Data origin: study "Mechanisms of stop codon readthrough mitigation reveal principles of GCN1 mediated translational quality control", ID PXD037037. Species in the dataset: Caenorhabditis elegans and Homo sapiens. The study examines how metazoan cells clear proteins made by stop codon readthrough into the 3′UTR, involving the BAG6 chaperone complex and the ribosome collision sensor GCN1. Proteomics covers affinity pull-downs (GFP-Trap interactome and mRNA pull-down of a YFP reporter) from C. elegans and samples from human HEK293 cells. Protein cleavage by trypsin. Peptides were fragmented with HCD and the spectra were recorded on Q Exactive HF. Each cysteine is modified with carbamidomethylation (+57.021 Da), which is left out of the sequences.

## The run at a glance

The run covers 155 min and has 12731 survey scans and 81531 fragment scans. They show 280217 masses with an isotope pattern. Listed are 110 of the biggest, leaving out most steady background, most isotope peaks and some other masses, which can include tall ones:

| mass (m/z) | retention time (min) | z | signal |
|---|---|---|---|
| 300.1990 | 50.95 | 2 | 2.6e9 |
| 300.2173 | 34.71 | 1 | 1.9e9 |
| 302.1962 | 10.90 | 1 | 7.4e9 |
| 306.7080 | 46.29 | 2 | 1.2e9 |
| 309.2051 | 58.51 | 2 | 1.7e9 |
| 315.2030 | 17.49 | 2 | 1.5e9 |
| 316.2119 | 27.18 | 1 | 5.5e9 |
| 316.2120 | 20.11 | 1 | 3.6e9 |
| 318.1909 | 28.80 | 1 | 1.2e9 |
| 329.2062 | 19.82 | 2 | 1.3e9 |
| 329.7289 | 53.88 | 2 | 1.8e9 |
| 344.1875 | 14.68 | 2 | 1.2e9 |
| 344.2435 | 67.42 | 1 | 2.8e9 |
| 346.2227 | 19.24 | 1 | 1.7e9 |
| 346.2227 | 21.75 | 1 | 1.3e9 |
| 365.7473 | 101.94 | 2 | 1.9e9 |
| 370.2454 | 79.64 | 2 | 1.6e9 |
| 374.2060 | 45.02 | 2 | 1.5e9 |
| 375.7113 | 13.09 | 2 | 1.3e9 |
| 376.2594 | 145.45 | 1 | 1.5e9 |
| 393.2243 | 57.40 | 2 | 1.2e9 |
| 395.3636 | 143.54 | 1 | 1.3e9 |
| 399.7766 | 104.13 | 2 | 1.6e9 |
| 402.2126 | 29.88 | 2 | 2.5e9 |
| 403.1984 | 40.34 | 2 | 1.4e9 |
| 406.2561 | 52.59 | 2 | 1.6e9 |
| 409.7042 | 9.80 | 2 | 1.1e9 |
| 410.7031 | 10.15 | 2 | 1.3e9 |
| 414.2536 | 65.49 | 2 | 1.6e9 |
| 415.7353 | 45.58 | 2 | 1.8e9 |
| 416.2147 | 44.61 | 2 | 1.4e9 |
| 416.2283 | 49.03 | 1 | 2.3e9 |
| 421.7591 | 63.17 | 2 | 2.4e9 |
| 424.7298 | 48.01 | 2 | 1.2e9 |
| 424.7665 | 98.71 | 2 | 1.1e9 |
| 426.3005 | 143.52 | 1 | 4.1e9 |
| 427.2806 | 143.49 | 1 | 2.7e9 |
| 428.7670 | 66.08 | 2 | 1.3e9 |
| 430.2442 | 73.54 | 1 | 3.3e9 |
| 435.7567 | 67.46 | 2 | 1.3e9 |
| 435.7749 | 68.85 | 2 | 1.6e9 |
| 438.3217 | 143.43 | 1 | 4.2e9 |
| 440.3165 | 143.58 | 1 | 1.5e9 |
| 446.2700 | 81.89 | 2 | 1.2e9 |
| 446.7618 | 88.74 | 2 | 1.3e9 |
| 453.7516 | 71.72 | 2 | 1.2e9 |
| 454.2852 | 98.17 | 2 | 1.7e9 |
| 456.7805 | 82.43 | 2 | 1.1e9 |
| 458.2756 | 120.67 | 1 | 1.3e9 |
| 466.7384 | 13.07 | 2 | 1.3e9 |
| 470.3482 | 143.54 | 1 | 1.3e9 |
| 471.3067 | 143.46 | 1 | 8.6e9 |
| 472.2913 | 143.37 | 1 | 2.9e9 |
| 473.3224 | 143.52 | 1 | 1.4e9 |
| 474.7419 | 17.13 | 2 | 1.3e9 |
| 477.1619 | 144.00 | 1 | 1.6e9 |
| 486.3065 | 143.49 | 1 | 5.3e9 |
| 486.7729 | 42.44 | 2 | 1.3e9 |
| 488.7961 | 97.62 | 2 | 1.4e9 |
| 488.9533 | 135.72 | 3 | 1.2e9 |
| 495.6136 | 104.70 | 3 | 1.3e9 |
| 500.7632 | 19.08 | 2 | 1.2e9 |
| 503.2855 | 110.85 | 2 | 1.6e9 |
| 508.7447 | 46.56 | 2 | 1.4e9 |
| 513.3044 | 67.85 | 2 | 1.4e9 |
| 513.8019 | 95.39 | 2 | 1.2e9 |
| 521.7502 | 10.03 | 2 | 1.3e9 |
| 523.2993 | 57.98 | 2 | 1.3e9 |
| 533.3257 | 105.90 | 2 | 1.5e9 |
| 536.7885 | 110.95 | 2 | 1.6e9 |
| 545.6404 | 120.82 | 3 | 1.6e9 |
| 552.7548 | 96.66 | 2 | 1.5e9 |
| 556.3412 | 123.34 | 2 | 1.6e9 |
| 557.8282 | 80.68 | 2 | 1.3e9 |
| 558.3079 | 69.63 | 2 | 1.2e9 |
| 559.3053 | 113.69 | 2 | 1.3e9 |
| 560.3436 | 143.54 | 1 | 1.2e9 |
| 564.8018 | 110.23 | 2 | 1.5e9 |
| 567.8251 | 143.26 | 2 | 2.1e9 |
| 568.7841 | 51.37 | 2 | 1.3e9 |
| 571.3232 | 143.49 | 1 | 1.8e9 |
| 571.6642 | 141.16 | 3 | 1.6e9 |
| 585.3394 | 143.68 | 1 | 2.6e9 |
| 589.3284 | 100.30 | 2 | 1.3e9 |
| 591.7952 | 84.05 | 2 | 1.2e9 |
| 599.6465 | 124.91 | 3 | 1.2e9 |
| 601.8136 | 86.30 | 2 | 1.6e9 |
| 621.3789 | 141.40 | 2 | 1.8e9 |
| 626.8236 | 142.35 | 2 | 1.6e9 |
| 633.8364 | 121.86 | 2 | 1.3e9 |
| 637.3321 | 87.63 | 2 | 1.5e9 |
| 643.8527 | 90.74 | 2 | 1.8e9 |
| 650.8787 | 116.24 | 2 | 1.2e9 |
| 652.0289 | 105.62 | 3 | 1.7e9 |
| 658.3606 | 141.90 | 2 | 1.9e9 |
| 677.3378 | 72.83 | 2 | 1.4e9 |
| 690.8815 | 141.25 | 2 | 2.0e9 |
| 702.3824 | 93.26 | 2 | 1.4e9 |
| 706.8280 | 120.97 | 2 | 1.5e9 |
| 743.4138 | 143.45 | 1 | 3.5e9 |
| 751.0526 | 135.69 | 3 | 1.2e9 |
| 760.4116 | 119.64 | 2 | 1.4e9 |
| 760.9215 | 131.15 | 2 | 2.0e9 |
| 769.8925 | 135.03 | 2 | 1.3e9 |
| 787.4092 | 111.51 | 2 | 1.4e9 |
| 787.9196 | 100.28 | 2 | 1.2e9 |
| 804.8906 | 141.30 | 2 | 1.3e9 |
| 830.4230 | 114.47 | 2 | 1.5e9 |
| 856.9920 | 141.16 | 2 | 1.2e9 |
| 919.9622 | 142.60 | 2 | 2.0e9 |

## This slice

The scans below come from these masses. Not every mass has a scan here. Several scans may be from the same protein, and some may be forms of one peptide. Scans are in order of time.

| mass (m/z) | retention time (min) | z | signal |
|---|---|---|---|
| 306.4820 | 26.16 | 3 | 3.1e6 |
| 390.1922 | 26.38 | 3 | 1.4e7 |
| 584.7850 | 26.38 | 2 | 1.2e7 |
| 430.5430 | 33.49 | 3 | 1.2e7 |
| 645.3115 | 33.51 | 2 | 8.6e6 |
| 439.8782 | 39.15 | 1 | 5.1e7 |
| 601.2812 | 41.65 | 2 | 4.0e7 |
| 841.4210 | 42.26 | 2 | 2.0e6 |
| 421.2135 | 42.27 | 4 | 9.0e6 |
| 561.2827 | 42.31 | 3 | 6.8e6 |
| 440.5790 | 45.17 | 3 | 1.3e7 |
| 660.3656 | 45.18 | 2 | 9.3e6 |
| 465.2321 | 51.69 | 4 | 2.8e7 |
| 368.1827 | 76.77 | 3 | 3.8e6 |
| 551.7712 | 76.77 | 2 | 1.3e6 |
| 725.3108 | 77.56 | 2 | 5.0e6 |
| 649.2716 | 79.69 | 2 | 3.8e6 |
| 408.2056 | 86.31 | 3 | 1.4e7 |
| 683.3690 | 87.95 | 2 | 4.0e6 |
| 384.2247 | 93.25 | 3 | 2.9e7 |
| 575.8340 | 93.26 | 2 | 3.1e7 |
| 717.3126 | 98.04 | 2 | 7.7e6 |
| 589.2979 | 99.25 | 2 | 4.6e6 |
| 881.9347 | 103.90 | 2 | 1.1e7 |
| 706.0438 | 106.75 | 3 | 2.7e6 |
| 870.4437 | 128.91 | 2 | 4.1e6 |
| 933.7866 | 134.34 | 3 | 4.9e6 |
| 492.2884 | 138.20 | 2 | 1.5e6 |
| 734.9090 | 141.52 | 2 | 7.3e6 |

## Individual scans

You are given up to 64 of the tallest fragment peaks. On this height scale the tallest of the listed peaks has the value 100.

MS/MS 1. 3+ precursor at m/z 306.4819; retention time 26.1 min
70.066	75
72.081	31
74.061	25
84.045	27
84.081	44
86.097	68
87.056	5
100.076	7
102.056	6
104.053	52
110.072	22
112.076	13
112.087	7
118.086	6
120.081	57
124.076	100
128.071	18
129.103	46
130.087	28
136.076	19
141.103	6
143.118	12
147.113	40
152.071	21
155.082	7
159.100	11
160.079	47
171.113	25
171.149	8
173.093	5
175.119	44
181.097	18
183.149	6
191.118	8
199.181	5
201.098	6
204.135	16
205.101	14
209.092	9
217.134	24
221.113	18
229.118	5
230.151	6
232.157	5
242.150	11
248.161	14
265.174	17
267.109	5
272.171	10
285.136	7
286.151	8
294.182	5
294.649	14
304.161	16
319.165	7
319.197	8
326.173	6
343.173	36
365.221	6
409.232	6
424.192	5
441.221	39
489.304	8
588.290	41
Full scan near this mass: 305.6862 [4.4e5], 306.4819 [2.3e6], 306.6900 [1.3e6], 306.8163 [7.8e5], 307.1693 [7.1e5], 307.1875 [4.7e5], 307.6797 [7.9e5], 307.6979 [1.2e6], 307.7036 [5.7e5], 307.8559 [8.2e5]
Explained peaks:
imm(P): 70.066
imm(T): 74.061
imm(E-H2O): 84.045
imm(E): 102.056
imm(M): 104.053
imm(H): 110.072
imm(R-NH3): 112.087
imm(F): 120.081
y1: 175.119
a2: 205.101
y3^2+: 221.113
y5^3+: 229.118
y2-H2O: 286.151
y4^2+: 294.649
y2: 304.161
y5^2+: 343.173
y3-NH3: 424.192
y3: 441.221
y4: 588.290
Candidate peptides:
1. MTPFHER 99%
Protein: Uncharacterized helicase C28H8.3 (C28H8.3, Q09475)

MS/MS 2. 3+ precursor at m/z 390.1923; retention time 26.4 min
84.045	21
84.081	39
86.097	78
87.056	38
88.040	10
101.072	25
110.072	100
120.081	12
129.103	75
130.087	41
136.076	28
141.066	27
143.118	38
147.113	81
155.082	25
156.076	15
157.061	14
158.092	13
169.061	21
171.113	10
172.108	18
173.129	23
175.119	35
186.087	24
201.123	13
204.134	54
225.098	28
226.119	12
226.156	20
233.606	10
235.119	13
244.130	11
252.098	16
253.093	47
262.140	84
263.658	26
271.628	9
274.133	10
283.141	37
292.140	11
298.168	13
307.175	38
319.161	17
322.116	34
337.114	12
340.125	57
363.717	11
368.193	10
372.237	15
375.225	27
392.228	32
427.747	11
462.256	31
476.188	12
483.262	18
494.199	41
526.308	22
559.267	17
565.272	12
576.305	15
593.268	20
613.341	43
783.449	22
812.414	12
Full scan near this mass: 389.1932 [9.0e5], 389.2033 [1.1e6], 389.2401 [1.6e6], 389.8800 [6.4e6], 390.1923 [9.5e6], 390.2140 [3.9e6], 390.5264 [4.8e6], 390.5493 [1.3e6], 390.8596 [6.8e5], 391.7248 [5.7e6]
Explained peaks:
imm(K-NH3): 84.081
imm(L/I): 86.097
imm(N): 87.056
imm(D): 88.040
imm(H): 110.072
y1-H2O: 129.103
y1-NH3: 130.087
y1: 147.113
y2-H2O: 244.130
y2: 262.140
int HPG: 292.140
b3-H2O: 322.116
b3: 340.125
int PGVN: 368.193
y3: 375.225
y4: 462.256
b5-H2O: 476.188
b5: 494.199
y5-NH3: 559.267
a6: 565.272
y5: 576.305
b6: 593.268
y8-NH3: 812.414
Candidate peptides:
1. SDHPGVNSLDK 99%
Protein: Phosphotransferase (hxk-2, Q9XU15)

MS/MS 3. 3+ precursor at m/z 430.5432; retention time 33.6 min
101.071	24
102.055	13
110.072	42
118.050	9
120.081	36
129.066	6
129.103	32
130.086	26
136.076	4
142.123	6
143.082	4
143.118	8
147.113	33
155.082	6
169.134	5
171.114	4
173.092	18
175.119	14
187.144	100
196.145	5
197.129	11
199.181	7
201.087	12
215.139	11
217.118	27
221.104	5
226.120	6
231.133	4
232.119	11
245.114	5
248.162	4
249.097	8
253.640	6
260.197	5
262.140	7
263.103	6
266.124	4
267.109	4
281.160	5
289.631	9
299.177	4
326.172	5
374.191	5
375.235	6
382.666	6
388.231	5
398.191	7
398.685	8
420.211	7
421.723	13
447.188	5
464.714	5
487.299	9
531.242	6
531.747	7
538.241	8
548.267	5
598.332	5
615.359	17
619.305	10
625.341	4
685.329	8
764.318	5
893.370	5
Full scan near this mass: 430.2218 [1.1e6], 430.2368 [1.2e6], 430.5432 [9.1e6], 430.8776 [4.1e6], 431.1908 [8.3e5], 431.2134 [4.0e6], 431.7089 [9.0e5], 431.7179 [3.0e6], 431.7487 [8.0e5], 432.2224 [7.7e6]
Explained peaks:
imm(Q): 101.071
imm(H): 110.072
imm(F): 120.081
y1-H2O: 129.103
y1-NH3: 130.086
y1: 147.113
y3-H2O^2+: 173.092
a2: 187.144
b2-H2O: 197.129
b2: 215.139
y2-NH3: 245.114
y2: 262.140
int FD: 263.103
y5-NH3^2+: 266.124
y7-H2O^2+: 398.191
y7-NH3^2+: 398.685
y4: 420.211
y8^2+: 464.714
y5-NH3: 531.242
y9^2+: 538.241
y5: 548.267
y6: 685.329
Candidate peptides:
1. TIFDQHQGTDK 99%
Protein: Uncharacterized helicase C28H8.3 (C28H8.3, Q09475)

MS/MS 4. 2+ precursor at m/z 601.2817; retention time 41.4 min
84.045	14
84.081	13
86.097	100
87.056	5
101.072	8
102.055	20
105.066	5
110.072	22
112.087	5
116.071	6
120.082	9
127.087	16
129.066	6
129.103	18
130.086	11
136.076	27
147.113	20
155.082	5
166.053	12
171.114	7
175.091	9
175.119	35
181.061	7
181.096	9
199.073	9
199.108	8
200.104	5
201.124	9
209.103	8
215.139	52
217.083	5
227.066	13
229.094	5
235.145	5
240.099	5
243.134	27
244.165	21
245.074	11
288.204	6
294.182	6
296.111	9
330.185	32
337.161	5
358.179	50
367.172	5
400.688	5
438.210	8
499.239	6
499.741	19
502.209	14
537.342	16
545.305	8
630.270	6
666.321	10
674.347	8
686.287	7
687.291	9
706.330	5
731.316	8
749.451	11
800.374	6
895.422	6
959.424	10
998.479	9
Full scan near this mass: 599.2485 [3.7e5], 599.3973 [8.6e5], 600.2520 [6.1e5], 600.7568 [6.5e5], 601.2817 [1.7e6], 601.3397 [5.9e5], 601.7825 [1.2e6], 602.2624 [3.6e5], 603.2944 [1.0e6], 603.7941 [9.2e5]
Explained peaks: none
Candidate peptides: no confident match

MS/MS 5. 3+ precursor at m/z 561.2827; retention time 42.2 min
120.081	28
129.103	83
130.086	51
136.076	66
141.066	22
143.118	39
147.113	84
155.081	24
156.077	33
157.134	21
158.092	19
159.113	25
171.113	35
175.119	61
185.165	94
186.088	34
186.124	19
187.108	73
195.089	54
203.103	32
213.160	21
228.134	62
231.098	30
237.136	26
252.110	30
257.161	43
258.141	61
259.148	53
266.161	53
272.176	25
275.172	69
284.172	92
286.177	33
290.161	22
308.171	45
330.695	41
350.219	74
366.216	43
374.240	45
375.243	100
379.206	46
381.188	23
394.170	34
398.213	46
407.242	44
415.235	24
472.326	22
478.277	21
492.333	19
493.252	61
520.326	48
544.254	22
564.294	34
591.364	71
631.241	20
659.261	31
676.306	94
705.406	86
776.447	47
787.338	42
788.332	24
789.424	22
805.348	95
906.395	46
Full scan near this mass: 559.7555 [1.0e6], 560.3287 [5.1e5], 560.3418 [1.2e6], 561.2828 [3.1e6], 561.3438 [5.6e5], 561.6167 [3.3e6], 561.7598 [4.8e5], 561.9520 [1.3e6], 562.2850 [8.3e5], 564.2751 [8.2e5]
Explained peaks:
y1-H2O: 129.103
y1-NH3: 130.086
imm(Y): 136.076
int GL-CO: 143.118
y1: 147.113
int AN-CO: 158.092
int GL: 171.113
a2: 185.165
int AN: 186.088
int HG: 195.089
int TE-CO: 203.103
b2: 213.160
int TE: 231.098
int VH: 237.136
int NH: 252.110
y2-H2O: 266.161
y2: 284.172
int HGL: 308.171
b3: 350.219
int HGLA: 379.206
y3-NH3: 381.188
y6-H2O^2+: 394.170
y3: 398.213
b4: 407.242
a5: 492.333
b5: 520.326
y4-NH3: 544.254
b6: 591.364
y5: 676.306
b7: 705.406
b8: 776.447
y6-H2O: 787.338
y6: 805.348
y7: 906.395
Candidate peptides:
1. IVHGLANATEDYNHK 99%
Protein: Phosphotransferase (hxk-2, Q9XU15)

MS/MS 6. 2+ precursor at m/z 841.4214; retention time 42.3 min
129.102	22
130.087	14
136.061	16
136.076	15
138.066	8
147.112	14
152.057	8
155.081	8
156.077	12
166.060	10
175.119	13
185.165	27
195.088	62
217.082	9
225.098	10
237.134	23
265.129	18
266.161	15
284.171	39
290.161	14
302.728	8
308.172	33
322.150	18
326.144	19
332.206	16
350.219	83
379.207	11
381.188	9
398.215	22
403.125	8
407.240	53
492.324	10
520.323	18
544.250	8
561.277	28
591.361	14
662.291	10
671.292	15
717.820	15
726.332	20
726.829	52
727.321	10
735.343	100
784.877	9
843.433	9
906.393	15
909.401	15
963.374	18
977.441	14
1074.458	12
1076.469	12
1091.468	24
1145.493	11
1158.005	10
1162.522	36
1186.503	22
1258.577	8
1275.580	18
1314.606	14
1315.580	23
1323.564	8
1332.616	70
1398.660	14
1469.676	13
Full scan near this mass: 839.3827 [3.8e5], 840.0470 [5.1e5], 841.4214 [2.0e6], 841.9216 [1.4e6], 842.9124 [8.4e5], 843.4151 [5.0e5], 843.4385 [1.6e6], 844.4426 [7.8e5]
Same neutral mass as scan 5, in a different charge state and at about the same time. Shared peaks include scan 5's b3, b4, b5, b6, y1, y2, y3 and y7.
Explained peaks:
y1-H2O: 129.102
y1-NH3: 130.087
imm(Y): 136.076
y1: 147.112
a2: 185.165
int HG: 195.088
int VH: 237.134
y2-H2O: 266.161
y2: 284.171
int HGL: 308.172
b3-H2O: 332.206
b3: 350.219
int HGLA: 379.207
y3-NH3: 381.188
y3: 398.215
b4: 407.240
b5: 520.323
y4-NH3: 544.250
y4: 561.277
b6: 591.361
y13-H2O^2+: 726.332
y13-NH3^2+: 726.829
y13^2+: 735.343
y14^2+: 784.877
y7: 906.393
y9-NH3: 1074.458
y9: 1091.468
y10-NH3: 1145.493
y10: 1162.522
y11-NH3: 1258.577
y12-H2O: 1314.606
y12-NH3: 1315.580
y12: 1332.616
b13: 1398.660
y13: 1469.676
Candidate peptides:
1. IVHGLANATEDYNHK 99%
Protein: Phosphotransferase (hxk-2, Q9XU15)

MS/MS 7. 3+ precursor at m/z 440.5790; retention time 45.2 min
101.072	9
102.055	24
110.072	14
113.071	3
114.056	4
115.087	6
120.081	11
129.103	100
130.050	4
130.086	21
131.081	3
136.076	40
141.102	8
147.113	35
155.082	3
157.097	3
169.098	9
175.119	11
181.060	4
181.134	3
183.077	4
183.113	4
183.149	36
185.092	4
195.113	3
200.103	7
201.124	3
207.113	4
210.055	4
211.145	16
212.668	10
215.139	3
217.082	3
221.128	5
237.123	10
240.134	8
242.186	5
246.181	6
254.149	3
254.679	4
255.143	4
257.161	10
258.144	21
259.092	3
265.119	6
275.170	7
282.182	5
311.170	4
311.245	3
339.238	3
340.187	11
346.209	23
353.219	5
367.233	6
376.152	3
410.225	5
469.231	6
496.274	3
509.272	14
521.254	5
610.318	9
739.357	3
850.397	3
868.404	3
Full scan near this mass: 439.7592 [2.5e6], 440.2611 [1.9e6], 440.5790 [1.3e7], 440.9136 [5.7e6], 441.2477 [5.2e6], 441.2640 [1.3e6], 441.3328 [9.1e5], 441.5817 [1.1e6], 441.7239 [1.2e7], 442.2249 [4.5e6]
Explained peaks:
imm(Q): 101.072
imm(E): 102.055
y1-H2O: 129.103
y1-NH3: 130.086
imm(Y): 136.076
y1: 147.113
b2: 242.186
y4^2+: 255.143
y2-H2O: 257.161
y2-NH3: 258.144
y2: 275.170
b5-H2O^2+: 282.182
a3: 311.245
b3: 339.238
int PIE: 340.187
y3: 346.209
int PIEE: 469.231
y4: 509.272
y5: 610.318
y6: 739.357
y7-H2O: 850.397
y7: 868.404
Candidate peptides:
1. LKPIEETYAQK 99%
Protein: Uncharacterized helicase C28H8.3 (C28H8.3, Q09475)

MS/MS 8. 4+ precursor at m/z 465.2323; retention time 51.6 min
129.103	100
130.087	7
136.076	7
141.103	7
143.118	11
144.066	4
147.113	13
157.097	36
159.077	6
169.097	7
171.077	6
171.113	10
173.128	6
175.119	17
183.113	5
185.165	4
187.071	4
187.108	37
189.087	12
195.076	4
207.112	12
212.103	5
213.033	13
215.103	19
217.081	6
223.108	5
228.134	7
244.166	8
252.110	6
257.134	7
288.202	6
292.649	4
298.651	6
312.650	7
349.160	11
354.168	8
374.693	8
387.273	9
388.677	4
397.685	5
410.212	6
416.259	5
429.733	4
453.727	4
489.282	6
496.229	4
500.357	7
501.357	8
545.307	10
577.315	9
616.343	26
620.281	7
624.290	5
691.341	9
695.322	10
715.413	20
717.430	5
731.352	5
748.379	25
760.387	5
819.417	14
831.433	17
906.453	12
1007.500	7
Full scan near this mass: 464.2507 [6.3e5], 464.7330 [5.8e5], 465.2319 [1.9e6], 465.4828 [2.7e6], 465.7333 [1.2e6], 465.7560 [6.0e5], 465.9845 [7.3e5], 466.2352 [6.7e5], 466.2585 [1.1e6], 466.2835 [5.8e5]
Explained peaks: none
Candidate peptides: no reliable match

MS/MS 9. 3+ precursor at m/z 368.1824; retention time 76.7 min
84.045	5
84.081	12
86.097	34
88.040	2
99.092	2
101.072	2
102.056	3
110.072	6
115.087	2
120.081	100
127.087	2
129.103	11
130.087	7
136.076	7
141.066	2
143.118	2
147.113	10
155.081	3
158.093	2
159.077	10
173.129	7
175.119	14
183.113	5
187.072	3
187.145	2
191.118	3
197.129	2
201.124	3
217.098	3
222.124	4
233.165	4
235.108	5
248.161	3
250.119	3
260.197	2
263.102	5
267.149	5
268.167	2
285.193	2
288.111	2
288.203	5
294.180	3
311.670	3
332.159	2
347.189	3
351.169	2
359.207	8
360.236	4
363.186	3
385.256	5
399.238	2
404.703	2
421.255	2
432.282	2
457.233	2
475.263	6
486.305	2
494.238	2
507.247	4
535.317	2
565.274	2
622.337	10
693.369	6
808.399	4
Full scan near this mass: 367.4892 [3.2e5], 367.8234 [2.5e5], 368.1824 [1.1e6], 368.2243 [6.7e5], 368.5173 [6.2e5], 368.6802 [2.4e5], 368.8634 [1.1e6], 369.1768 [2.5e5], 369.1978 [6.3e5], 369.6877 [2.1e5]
Explained peaks:
imm(K-NH3): 84.081
imm(D): 88.040
imm(F): 120.081
y1-H2O: 129.103
y1-NH3: 130.087
y1: 147.113
int DA-CO: 159.077
int DA: 187.072
int FD-CO: 235.108
int FD: 263.102
a2: 267.149
y5^2+: 311.670
y6^2+: 347.189
y3: 360.236
y7^2+: 404.703
y4: 475.263
y5: 622.337
y6: 693.369
y7: 808.399
Candidate peptides:
1. FFDAFDRGK 99%
Protein: EF-hand domain-containing protein (pat-10, G5EF37)

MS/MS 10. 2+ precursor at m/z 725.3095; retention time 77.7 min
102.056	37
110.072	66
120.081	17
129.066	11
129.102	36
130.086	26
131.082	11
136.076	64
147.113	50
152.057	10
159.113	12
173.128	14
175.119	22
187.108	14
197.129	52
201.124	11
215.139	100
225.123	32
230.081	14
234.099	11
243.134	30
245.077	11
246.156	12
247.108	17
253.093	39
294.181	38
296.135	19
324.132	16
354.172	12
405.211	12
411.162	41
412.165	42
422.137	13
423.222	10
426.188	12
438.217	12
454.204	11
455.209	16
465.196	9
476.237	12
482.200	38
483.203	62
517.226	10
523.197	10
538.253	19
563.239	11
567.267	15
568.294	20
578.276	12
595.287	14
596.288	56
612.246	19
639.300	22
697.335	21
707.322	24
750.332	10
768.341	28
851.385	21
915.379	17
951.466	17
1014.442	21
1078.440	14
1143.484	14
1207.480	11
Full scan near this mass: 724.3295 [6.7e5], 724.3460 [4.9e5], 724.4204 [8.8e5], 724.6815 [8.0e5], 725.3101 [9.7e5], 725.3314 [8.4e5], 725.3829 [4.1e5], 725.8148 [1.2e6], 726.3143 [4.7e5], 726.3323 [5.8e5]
Explained peaks:
a1: 102.056
imm(F): 120.081
y1-H2O: 129.102
y1-NH3: 130.086
imm(Y): 136.076
y1: 147.113
a2: 215.139
b2-H2O: 225.123
b2: 243.134
y2: 294.181
y3-H2O: 405.211
y3: 423.222
b4-H2O: 517.226
y4: 538.253
y5: 639.300
y6-H2O: 750.332
y6: 768.341
y7: 915.379
y8-CH4SO: 1014.442
y8: 1078.440
y9-CH4SO: 1143.484
y9: 1207.480
Candidate peptides:
1. ELEYM(ox)ETDEFK 99%
Protein: Uncharacterized helicase C28H8.3 (C28H8.3, Q09475)

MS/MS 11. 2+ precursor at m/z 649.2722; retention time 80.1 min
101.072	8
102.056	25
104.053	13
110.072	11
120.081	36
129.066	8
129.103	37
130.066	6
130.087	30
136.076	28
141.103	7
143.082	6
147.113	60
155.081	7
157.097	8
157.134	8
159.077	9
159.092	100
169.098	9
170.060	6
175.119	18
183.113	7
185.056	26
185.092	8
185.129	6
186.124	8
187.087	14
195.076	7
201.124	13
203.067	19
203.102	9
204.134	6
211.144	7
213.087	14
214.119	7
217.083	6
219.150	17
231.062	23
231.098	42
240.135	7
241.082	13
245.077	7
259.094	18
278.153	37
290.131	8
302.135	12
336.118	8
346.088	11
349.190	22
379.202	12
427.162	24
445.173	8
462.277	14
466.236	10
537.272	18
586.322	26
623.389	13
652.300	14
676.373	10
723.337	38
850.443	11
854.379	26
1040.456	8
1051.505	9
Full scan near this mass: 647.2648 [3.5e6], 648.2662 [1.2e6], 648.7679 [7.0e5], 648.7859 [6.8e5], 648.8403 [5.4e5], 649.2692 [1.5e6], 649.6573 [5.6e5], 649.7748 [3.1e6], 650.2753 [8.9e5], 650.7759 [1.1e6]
Explained peaks:
imm(E): 102.056
imm(M): 104.053
y1-H2O: 129.103
y1-NH3: 130.087
y1: 147.113
a2: 203.067
b2: 231.062
y2: 278.153
b3: 346.088
y3: 349.190
y4: 462.277
y6: 676.373
Candidate peptides:
1. DDDEM(ox)DVLAMK 99%
Protein: Uncharacterized helicase C28H8.3 (C28H8.3, Q09475)

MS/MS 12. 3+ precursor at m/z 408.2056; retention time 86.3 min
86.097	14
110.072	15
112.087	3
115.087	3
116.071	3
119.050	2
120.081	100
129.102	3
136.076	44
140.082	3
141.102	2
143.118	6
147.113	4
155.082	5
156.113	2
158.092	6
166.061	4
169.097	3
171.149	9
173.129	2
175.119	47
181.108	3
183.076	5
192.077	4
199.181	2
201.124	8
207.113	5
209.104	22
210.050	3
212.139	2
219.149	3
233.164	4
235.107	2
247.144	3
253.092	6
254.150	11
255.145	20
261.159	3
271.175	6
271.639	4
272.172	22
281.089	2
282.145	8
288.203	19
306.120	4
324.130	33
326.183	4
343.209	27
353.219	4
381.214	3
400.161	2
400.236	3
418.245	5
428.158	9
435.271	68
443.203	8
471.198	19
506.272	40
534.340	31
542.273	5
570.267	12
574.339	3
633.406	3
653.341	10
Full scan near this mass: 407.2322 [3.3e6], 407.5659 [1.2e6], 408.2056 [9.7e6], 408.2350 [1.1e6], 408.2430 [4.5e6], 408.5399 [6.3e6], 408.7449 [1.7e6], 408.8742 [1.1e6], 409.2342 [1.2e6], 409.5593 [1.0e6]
Explained peaks:
imm(H): 110.072
imm(R-NH3): 112.087
imm(F): 120.081
imm(Y): 136.076
int AP-CO: 141.102
y1-NH3: 158.092
int AP: 169.097
y1: 175.119
a2: 181.108
int YA-CO: 207.113
b2: 209.104
int FV-CO: 219.149
int YA: 235.107
int FV: 247.144
int HD: 253.092
y2-NH3: 255.145
y2: 272.172
b3-H2O: 306.120
b3: 324.130
y3-NH3: 326.183
y3: 343.209
int HDF: 400.161
a4: 443.203
b4: 471.198
y4: 506.272
a5: 542.273
b5: 570.267
y5: 653.341
Candidate peptides:
1. AHDFVFYAPR 99%
Protein: Moesin/ezrin/radixin homolog 1 (erm-1, G5EBK3)

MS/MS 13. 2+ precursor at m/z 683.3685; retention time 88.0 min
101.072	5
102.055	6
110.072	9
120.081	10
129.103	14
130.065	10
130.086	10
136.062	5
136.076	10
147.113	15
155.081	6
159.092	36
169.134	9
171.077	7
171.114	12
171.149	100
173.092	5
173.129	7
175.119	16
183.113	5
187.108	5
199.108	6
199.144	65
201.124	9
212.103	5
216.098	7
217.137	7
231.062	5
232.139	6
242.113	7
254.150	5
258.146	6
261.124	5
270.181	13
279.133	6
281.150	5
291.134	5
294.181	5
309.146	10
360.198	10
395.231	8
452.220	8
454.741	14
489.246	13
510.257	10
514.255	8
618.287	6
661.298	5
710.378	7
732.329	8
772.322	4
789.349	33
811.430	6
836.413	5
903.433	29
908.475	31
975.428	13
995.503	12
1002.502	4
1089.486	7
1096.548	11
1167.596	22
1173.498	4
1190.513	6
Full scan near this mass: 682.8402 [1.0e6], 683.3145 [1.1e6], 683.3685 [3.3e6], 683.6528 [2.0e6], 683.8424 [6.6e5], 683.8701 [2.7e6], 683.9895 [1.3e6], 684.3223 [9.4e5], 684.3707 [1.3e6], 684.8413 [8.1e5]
Explained peaks:
imm(F): 120.081
y1-H2O: 129.103
y1-NH3: 130.086
y1: 147.113
int AT-H2O: 155.081
int VA: 171.114
a2: 171.149
int AT: 173.092
int SI-CO: 173.129
int SI-H2O: 183.113
int PT: 199.108
b2: 199.144
int SI: 201.124
b3: 270.181
y2: 294.181
y3: 395.231
y8^2+: 454.741
y9-H2O^2+: 489.246
y4: 510.257
int PTSID: 514.255
y6: 710.378
y7: 811.430
y8: 908.475
y9: 995.503
y10: 1096.548
y11: 1167.596
Candidate peptides:
1. VVATSPTSIDTFK 99%
Protein: Ubiquinone biosynthesis monooxygenase COQ6, mitochondrial (coq-6, O01884)
Another precursor seems to contribute: VVGCSSAVVTNWGNEEQGR, 3+, precursor 683.65. Ions: y1 175.119, y2 232.139, y3 360.198, y5 618.287, b7 661.298, y6 732.329, y7 789.349, y8 975.428

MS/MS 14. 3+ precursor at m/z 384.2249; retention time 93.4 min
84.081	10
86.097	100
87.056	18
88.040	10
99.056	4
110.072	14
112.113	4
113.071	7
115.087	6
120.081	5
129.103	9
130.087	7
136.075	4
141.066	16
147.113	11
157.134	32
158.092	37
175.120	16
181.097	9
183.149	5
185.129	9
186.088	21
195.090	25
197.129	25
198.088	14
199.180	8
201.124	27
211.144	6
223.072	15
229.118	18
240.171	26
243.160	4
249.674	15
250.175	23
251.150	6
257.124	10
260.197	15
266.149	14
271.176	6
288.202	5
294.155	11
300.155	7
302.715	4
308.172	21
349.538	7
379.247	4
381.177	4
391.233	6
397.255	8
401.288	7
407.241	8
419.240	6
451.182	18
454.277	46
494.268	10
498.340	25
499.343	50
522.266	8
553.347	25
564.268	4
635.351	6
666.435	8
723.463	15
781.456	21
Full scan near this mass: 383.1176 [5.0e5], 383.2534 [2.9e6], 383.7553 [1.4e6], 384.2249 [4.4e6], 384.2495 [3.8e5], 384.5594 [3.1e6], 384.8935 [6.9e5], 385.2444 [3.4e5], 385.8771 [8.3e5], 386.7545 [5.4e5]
Explained peaks:
imm(K-NH3): 84.081
imm(L/I): 86.097
a1: 87.056
imm(D): 88.040
imm(H): 110.072
y1-H2O: 129.103
y1-NH3: 130.087
y1: 147.113
a2: 158.092
b2: 186.088
b3: 257.124
y2: 260.197
int VGH: 294.155
int AID: 300.155
int GHL: 308.172
y3-H2O: 379.247
y7^2+: 391.233
y3: 397.255
int LVGH: 407.241
y4: 454.277
b10-NH3^2+: 494.268
y5: 553.347
y6: 666.435
y7: 781.456
Candidate peptides:
1. NAAIDLVGHLK 99%
Protein: Uncharacterized helicase C28H8.3 (C28H8.3, Q09475)

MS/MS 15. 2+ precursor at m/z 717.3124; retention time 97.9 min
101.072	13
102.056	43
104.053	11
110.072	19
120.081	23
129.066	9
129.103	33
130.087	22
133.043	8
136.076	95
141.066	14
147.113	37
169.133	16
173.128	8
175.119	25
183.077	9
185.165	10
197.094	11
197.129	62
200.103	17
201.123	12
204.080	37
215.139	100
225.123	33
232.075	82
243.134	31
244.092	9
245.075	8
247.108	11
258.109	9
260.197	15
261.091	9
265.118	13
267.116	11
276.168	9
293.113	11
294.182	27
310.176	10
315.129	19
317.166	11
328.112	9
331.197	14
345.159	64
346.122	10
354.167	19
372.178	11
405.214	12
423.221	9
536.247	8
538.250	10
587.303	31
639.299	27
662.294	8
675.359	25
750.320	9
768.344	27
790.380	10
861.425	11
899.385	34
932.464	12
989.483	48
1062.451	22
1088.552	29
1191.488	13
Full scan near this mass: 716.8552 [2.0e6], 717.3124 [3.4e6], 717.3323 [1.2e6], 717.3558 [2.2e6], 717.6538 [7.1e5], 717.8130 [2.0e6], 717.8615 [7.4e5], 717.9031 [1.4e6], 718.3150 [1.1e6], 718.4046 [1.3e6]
Against scan 10, the neutral mass is about 15.99 Da lighter. The peaks in common include scan 10's b2, y1, y2, y3, y4, y5 and y6. Shifted by that mass: that scan's y7 to 899.385, y8 to 1062.451, y9 to 1191.488.
Explained peaks:
a1: 102.056
imm(M): 104.053
imm(F): 120.081
y1-H2O: 129.103
y1-NH3: 130.087
imm(Y): 136.076
y1: 147.113
a2: 215.139
b2-H2O: 225.123
b2: 243.134
int DE: 245.075
int ME: 261.091
int EY-CO: 265.118
int EY: 293.113
y2: 294.182
int ETD-H2O: 328.112
int ETD: 346.122
b3-H2O: 354.167
b3: 372.178
y3-H2O: 405.214
y3: 423.221
y4: 538.250
y5: 639.299
y6-H2O: 750.320
y6: 768.344
y7: 899.385
y8: 1062.451
y9: 1191.488
Candidate peptides:
1. ELEYMETDEFK 99%
Protein: Uncharacterized helicase C28H8.3 (C28H8.3, Q09475)

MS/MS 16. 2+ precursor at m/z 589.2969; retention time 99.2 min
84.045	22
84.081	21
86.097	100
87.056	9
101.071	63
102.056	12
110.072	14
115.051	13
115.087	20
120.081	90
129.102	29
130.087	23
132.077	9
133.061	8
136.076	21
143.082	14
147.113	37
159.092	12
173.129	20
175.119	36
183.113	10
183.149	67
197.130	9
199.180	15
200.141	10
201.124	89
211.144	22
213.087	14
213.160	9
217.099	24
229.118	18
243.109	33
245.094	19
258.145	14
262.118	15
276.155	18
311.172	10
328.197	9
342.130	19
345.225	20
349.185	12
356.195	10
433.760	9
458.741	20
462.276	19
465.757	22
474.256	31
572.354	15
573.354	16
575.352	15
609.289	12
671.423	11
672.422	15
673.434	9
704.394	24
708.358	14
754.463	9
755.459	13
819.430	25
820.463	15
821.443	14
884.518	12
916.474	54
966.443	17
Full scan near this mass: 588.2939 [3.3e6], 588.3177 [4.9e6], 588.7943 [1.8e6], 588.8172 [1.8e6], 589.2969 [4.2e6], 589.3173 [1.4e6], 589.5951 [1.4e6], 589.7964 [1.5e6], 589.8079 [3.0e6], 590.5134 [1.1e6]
Explained peaks:
imm(E-H2O): 84.045
imm(L/I): 86.097
imm(N): 87.056
imm(E): 102.056
imm(F): 120.081
y1: 175.119
b2-NH3: 245.094
b2: 262.118
int PDE: 342.130
y3: 349.185
y8^2+: 458.741
y5: 575.352
y6: 704.394
y8: 916.474
Candidate peptides:
1. FNPDEIISSR 99%
Protein: Serine/threonine protein phosphatase 2A regulatory subunit (pptr-2, A9UJN4)

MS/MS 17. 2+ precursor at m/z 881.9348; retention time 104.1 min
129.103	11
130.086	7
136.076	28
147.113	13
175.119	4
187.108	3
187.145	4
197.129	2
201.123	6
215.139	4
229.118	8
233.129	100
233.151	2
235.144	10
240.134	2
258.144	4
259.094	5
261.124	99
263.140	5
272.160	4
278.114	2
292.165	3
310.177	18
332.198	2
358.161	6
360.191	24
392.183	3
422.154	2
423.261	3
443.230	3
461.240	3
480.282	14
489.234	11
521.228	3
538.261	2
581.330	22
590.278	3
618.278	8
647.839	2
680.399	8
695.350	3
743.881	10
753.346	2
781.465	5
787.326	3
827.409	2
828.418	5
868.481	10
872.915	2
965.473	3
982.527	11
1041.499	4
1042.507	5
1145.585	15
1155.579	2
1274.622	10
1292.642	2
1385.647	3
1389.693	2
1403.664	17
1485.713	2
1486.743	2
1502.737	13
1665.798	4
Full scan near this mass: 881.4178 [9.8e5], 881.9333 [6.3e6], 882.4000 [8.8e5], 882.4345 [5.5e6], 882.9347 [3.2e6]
Explained peaks:
y1-H2O: 129.103
y1-NH3: 130.086
imm(Y): 136.076
y1: 147.113
int TV: 201.123
int VE: 229.118
a2: 233.129
int YV-CO: 235.144
int VTG-H2O: 240.134
int VTG: 258.144
int EE: 259.094
b2: 261.124
int YV: 263.140
int TGL: 272.160
int YN: 278.114
y2-H2O: 292.165
y2: 310.177
a3: 332.198
int VEE: 358.161
b3: 360.191
int YVE: 392.183
int EEY: 422.154
y3: 423.261
a4: 461.240
y4: 480.282
b4: 489.234
int YVEE: 521.228
y5: 581.330
a5: 590.278
b5: 618.278
y6: 680.399
y8: 868.481
y9: 982.527
y10: 1145.585
y11: 1274.622
y12: 1403.664
y13-NH3: 1485.713
y13: 1502.737
y14: 1665.798
Candidate peptides:
1. PYVEEYNSTVTGLYK 99%
Protein: Uncharacterized helicase C28H8.3 (C28H8.3, Q09475)

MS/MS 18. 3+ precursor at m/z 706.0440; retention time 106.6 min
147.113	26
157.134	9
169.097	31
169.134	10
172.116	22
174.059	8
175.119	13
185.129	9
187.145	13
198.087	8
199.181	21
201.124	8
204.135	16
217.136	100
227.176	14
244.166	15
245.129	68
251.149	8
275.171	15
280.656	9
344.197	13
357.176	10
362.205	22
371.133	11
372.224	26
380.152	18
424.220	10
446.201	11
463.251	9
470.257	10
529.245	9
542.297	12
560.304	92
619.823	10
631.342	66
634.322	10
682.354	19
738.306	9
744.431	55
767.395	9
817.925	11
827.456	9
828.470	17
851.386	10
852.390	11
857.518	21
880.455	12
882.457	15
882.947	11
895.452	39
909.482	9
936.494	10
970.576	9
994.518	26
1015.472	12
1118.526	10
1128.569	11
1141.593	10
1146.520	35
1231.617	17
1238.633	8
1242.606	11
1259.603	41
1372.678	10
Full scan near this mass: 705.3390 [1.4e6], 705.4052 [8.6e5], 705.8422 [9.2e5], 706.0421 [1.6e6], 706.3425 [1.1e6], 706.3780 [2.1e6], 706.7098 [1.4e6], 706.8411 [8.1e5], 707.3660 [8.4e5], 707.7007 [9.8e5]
Explained peaks:
y1: 147.113
int AL-CO: 157.134
int AP: 169.097
int AL: 185.129
int LI-CO: 199.181
y2: 204.135
a2: 217.136
int LI: 227.176
b2: 245.129
y3: 275.171
y6^2+: 280.656
y4-H2O: 344.197
int APTS: 357.176
y4: 362.205
y5: 463.251
b10-H2O^2+: 529.245
y6-H2O: 542.297
y6: 560.304
y7: 631.342
y8: 744.431
y9: 857.518
y19^2+: 936.494
y10: 970.576
a11: 1118.526
b11: 1146.520
a12: 1231.617
b12: 1259.603
b13: 1372.678
Candidate peptides:
1. MLDSVDRGNSALIIAPTSAGK 99%
Protein: Uncharacterized helicase C28H8.3 (C28H8.3, Q09475)

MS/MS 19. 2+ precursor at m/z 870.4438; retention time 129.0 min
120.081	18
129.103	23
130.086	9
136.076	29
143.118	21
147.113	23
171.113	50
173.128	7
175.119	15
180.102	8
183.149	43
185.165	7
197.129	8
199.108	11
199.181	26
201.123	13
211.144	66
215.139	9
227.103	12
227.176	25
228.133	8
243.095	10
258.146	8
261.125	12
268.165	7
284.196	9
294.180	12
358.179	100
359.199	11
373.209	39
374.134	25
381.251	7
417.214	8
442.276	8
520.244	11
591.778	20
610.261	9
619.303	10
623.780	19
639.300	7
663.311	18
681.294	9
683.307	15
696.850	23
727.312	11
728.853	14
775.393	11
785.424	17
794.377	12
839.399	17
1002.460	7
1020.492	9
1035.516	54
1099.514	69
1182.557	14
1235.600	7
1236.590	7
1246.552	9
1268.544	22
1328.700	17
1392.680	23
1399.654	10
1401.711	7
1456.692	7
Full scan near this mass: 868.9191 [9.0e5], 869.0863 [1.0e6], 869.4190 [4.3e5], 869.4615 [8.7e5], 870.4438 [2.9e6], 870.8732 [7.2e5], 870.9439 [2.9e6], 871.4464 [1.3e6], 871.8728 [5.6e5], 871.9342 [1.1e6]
Explained peaks:
y1-H2O: 129.103
y1-NH3: 130.086
imm(Y): 136.076
a2: 143.118
y1: 147.113
b2: 171.113
y2-H2O: 258.146
b3: 284.196
int PLM(ox): 358.179
y3: 373.209
b4: 381.251
int PYGV: 417.214
y4: 520.244
y10-CH4SO^2+: 591.778
y10^2+: 623.780
y5: 683.307
y12-CH4SO^2+: 696.850
int PYGVYM(ox): 727.312
y12^2+: 728.853
y7: 839.399
y8: 1002.460
y9-CH4SO: 1035.516
y9: 1099.514
y10-CH4SO: 1182.557
y10: 1246.552
y12: 1456.692
Candidate peptides:
1. AVIPLM(ox)PYGVYM(ox)PEK 99%
Protein: Uncharacterized helicase C28H8.3 (C28H8.3, Q09475)

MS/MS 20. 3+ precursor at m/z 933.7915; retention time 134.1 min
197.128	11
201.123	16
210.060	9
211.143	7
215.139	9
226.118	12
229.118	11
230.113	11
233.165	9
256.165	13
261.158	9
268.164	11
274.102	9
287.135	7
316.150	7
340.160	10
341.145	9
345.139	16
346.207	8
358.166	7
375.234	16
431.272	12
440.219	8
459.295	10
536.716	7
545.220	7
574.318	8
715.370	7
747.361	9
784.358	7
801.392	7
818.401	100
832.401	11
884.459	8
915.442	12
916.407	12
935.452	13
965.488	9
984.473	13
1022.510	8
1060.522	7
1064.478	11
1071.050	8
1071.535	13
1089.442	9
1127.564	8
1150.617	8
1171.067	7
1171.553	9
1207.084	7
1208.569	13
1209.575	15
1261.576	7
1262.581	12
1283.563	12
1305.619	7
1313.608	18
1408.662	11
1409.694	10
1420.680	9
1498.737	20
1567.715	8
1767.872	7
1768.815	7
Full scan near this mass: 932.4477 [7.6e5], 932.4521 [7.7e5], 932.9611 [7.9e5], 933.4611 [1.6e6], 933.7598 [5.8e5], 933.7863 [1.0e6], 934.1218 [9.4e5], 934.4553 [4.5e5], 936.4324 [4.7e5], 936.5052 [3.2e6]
Explained peaks:
a2: 201.123
b2: 229.118
int SAA: 230.113
int DSA: 274.102
int SQA: 287.135
b3: 316.150
int DSAA: 345.139
y3: 431.272
b5-H2O: 440.219
y6: 747.361
y13^2+: 784.358
y14-NH3^2+: 832.401
y8: 935.452
y17^2+: 984.473
y9: 1064.478
y20^2+: 1127.564
y21^2+: 1171.067
y11: 1305.619
y12: 1420.680
y13: 1567.715
y15: 1767.872
Candidate peptides:
1. IDSAASSQASLSIFDQLESTSNDQRK picked at isotope +1 99%
Protein: WDHD1/CFT4 second beta-propeller domain-containing protein (ctf-4, Q19520)

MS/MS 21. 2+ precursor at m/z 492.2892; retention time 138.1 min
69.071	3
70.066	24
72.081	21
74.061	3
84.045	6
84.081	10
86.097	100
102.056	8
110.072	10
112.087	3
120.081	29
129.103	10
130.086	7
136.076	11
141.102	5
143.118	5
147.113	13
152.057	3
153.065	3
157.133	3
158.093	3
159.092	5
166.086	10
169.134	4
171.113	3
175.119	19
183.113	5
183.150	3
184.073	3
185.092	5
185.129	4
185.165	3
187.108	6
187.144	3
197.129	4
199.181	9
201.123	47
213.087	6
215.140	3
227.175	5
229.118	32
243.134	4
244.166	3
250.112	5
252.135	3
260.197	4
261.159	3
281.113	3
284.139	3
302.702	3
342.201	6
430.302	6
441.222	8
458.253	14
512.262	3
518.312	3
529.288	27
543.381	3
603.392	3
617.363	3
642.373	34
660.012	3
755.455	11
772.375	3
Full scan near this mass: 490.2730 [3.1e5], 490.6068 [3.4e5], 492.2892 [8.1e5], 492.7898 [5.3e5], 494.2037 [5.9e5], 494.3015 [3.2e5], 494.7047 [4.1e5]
Explained peaks:
imm(P): 70.066
imm(L/I): 86.097
imm(R-NH3): 112.087
int LA-CO: 157.133
y1-NH3: 158.093
imm(W): 159.092
y1: 175.119
int LA: 185.129
int LI-CO: 199.181
a2: 201.123
int LI: 227.175
b2: 229.118
int PW: 284.139
b3: 342.201
y3-NH3: 441.222
y3: 458.253
y4-NH3: 512.262
y4: 529.288
y5: 642.373
y6: 755.455
Candidate peptides:
1. DLILAPWR 95%
Protein: Uncharacterized protein (CELE_K03B8.6, Q21182)

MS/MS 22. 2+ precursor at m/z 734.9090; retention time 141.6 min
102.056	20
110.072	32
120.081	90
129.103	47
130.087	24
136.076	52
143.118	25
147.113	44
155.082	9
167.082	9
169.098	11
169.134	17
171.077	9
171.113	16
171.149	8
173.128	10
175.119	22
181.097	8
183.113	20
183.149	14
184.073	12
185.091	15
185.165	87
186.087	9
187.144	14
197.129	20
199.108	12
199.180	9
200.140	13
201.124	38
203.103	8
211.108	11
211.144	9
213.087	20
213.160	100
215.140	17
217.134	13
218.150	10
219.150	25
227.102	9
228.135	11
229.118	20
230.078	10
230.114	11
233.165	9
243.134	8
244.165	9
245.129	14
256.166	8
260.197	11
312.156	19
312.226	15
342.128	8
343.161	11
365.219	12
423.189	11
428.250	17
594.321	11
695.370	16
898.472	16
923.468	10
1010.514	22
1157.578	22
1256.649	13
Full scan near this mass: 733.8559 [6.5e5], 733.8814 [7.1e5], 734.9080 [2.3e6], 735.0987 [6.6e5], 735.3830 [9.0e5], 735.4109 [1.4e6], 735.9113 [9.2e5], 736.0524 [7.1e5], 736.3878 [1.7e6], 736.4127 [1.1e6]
Explained peaks:
imm(F): 120.081
y1-H2O: 129.103
y1-NH3: 130.087
y1: 147.113
int TT-H2O: 185.091
a2: 185.165
int LT-CO: 187.144
int LT-H2O: 197.129
y2-H2O: 200.140
y2-NH3: 201.124
int TT: 203.103
b2: 213.160
int LT: 215.140
y2: 218.150
int DL: 229.118
int TQ: 230.114
b3: 312.226
y3: 365.219
y5: 594.321
y6: 695.370
y8: 923.468
y9: 1010.514
y10: 1157.578
y11: 1256.649
Candidate peptides:
1. LVVFSDLTTQFAK 99%
Protein: Uncharacterized helicase C28H8.3 (C28H8.3, Q09475)

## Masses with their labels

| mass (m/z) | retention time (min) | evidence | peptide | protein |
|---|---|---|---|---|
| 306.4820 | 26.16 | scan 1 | MTPFHER | C28H8.3 |
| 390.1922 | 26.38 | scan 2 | SDHPGVNSLDK | hxk-2 |
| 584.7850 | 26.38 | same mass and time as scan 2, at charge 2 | SDHPGVNSLDK | hxk-2 |
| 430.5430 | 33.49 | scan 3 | TIFDQHQGTDK | C28H8.3 |
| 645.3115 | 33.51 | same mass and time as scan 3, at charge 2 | TIFDQHQGTDK | C28H8.3 |
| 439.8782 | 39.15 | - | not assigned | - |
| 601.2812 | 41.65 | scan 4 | not assigned | - |
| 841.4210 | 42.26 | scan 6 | IVHGLANATEDYNHK | hxk-2 |
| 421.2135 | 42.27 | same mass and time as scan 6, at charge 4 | IVHGLANATEDYNHK | hxk-2 |
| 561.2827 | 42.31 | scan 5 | IVHGLANATEDYNHK | hxk-2 |
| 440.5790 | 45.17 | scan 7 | LKPIEETYAQK | C28H8.3 |
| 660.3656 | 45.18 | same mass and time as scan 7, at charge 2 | LKPIEETYAQK | C28H8.3 |
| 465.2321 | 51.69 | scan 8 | not assigned | - |
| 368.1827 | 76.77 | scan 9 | FFDAFDRGK | pat-10 |
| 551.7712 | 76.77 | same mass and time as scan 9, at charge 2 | FFDAFDRGK | pat-10 |
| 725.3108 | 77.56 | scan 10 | ELEYM(ox)ETDEFK | C28H8.3 |
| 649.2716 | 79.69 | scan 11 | DDDEM(ox)DVLAMK | C28H8.3 |
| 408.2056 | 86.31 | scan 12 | AHDFVFYAPR | erm-1 |
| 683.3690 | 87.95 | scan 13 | VVATSPTSIDTFK | coq-6 |
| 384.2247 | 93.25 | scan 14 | NAAIDLVGHLK | C28H8.3 |
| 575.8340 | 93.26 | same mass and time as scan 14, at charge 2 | NAAIDLVGHLK | C28H8.3 |
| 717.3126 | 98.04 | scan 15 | ELEYMETDEFK | C28H8.3 |
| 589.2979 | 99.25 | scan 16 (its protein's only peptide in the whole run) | FNPDEIISSR | pptr-2 (rests on one peptide) |
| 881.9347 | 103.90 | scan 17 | PYVEEYNSTVTGLYK | C28H8.3 |
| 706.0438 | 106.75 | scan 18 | MLDSVDRGNSALIIAPTSAGK | C28H8.3 |
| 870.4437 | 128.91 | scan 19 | AVIPLM(ox)PYGVYM(ox)PEK | C28H8.3 |
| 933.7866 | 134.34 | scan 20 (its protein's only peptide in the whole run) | IDSAASSQASLSIFDQLESTSNDQRK picked at isotope +1 | ctf-4 (rests on one peptide) |
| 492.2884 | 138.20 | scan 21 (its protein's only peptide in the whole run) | DLILAPWR | Uncharacterized protein (Q21182) (rests on one peptide) |
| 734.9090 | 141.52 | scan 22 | LVVFSDLTTQFAK | C28H8.3 |

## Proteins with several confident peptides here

- Scans 1, 3, 7, 10, 11, 14, 15, 17, 18, 19 and 22: 10 peptides of Uncharacterized helicase C28H8.3 (C28H8.3, Q09475). These scans cover residues 162-174, 514-524, 680-690, 696-706, 792-812, 1007-1021, 1171-1181, 1220-1230, 1527-1533 and 1553-1567 of its 1714 residues.
- Scans 2, 5 and 6: 2 peptides of Phosphotransferase (hxk-2, Q9XU15). These scans cover residues 268-282 and 314-324 of its 552 residues.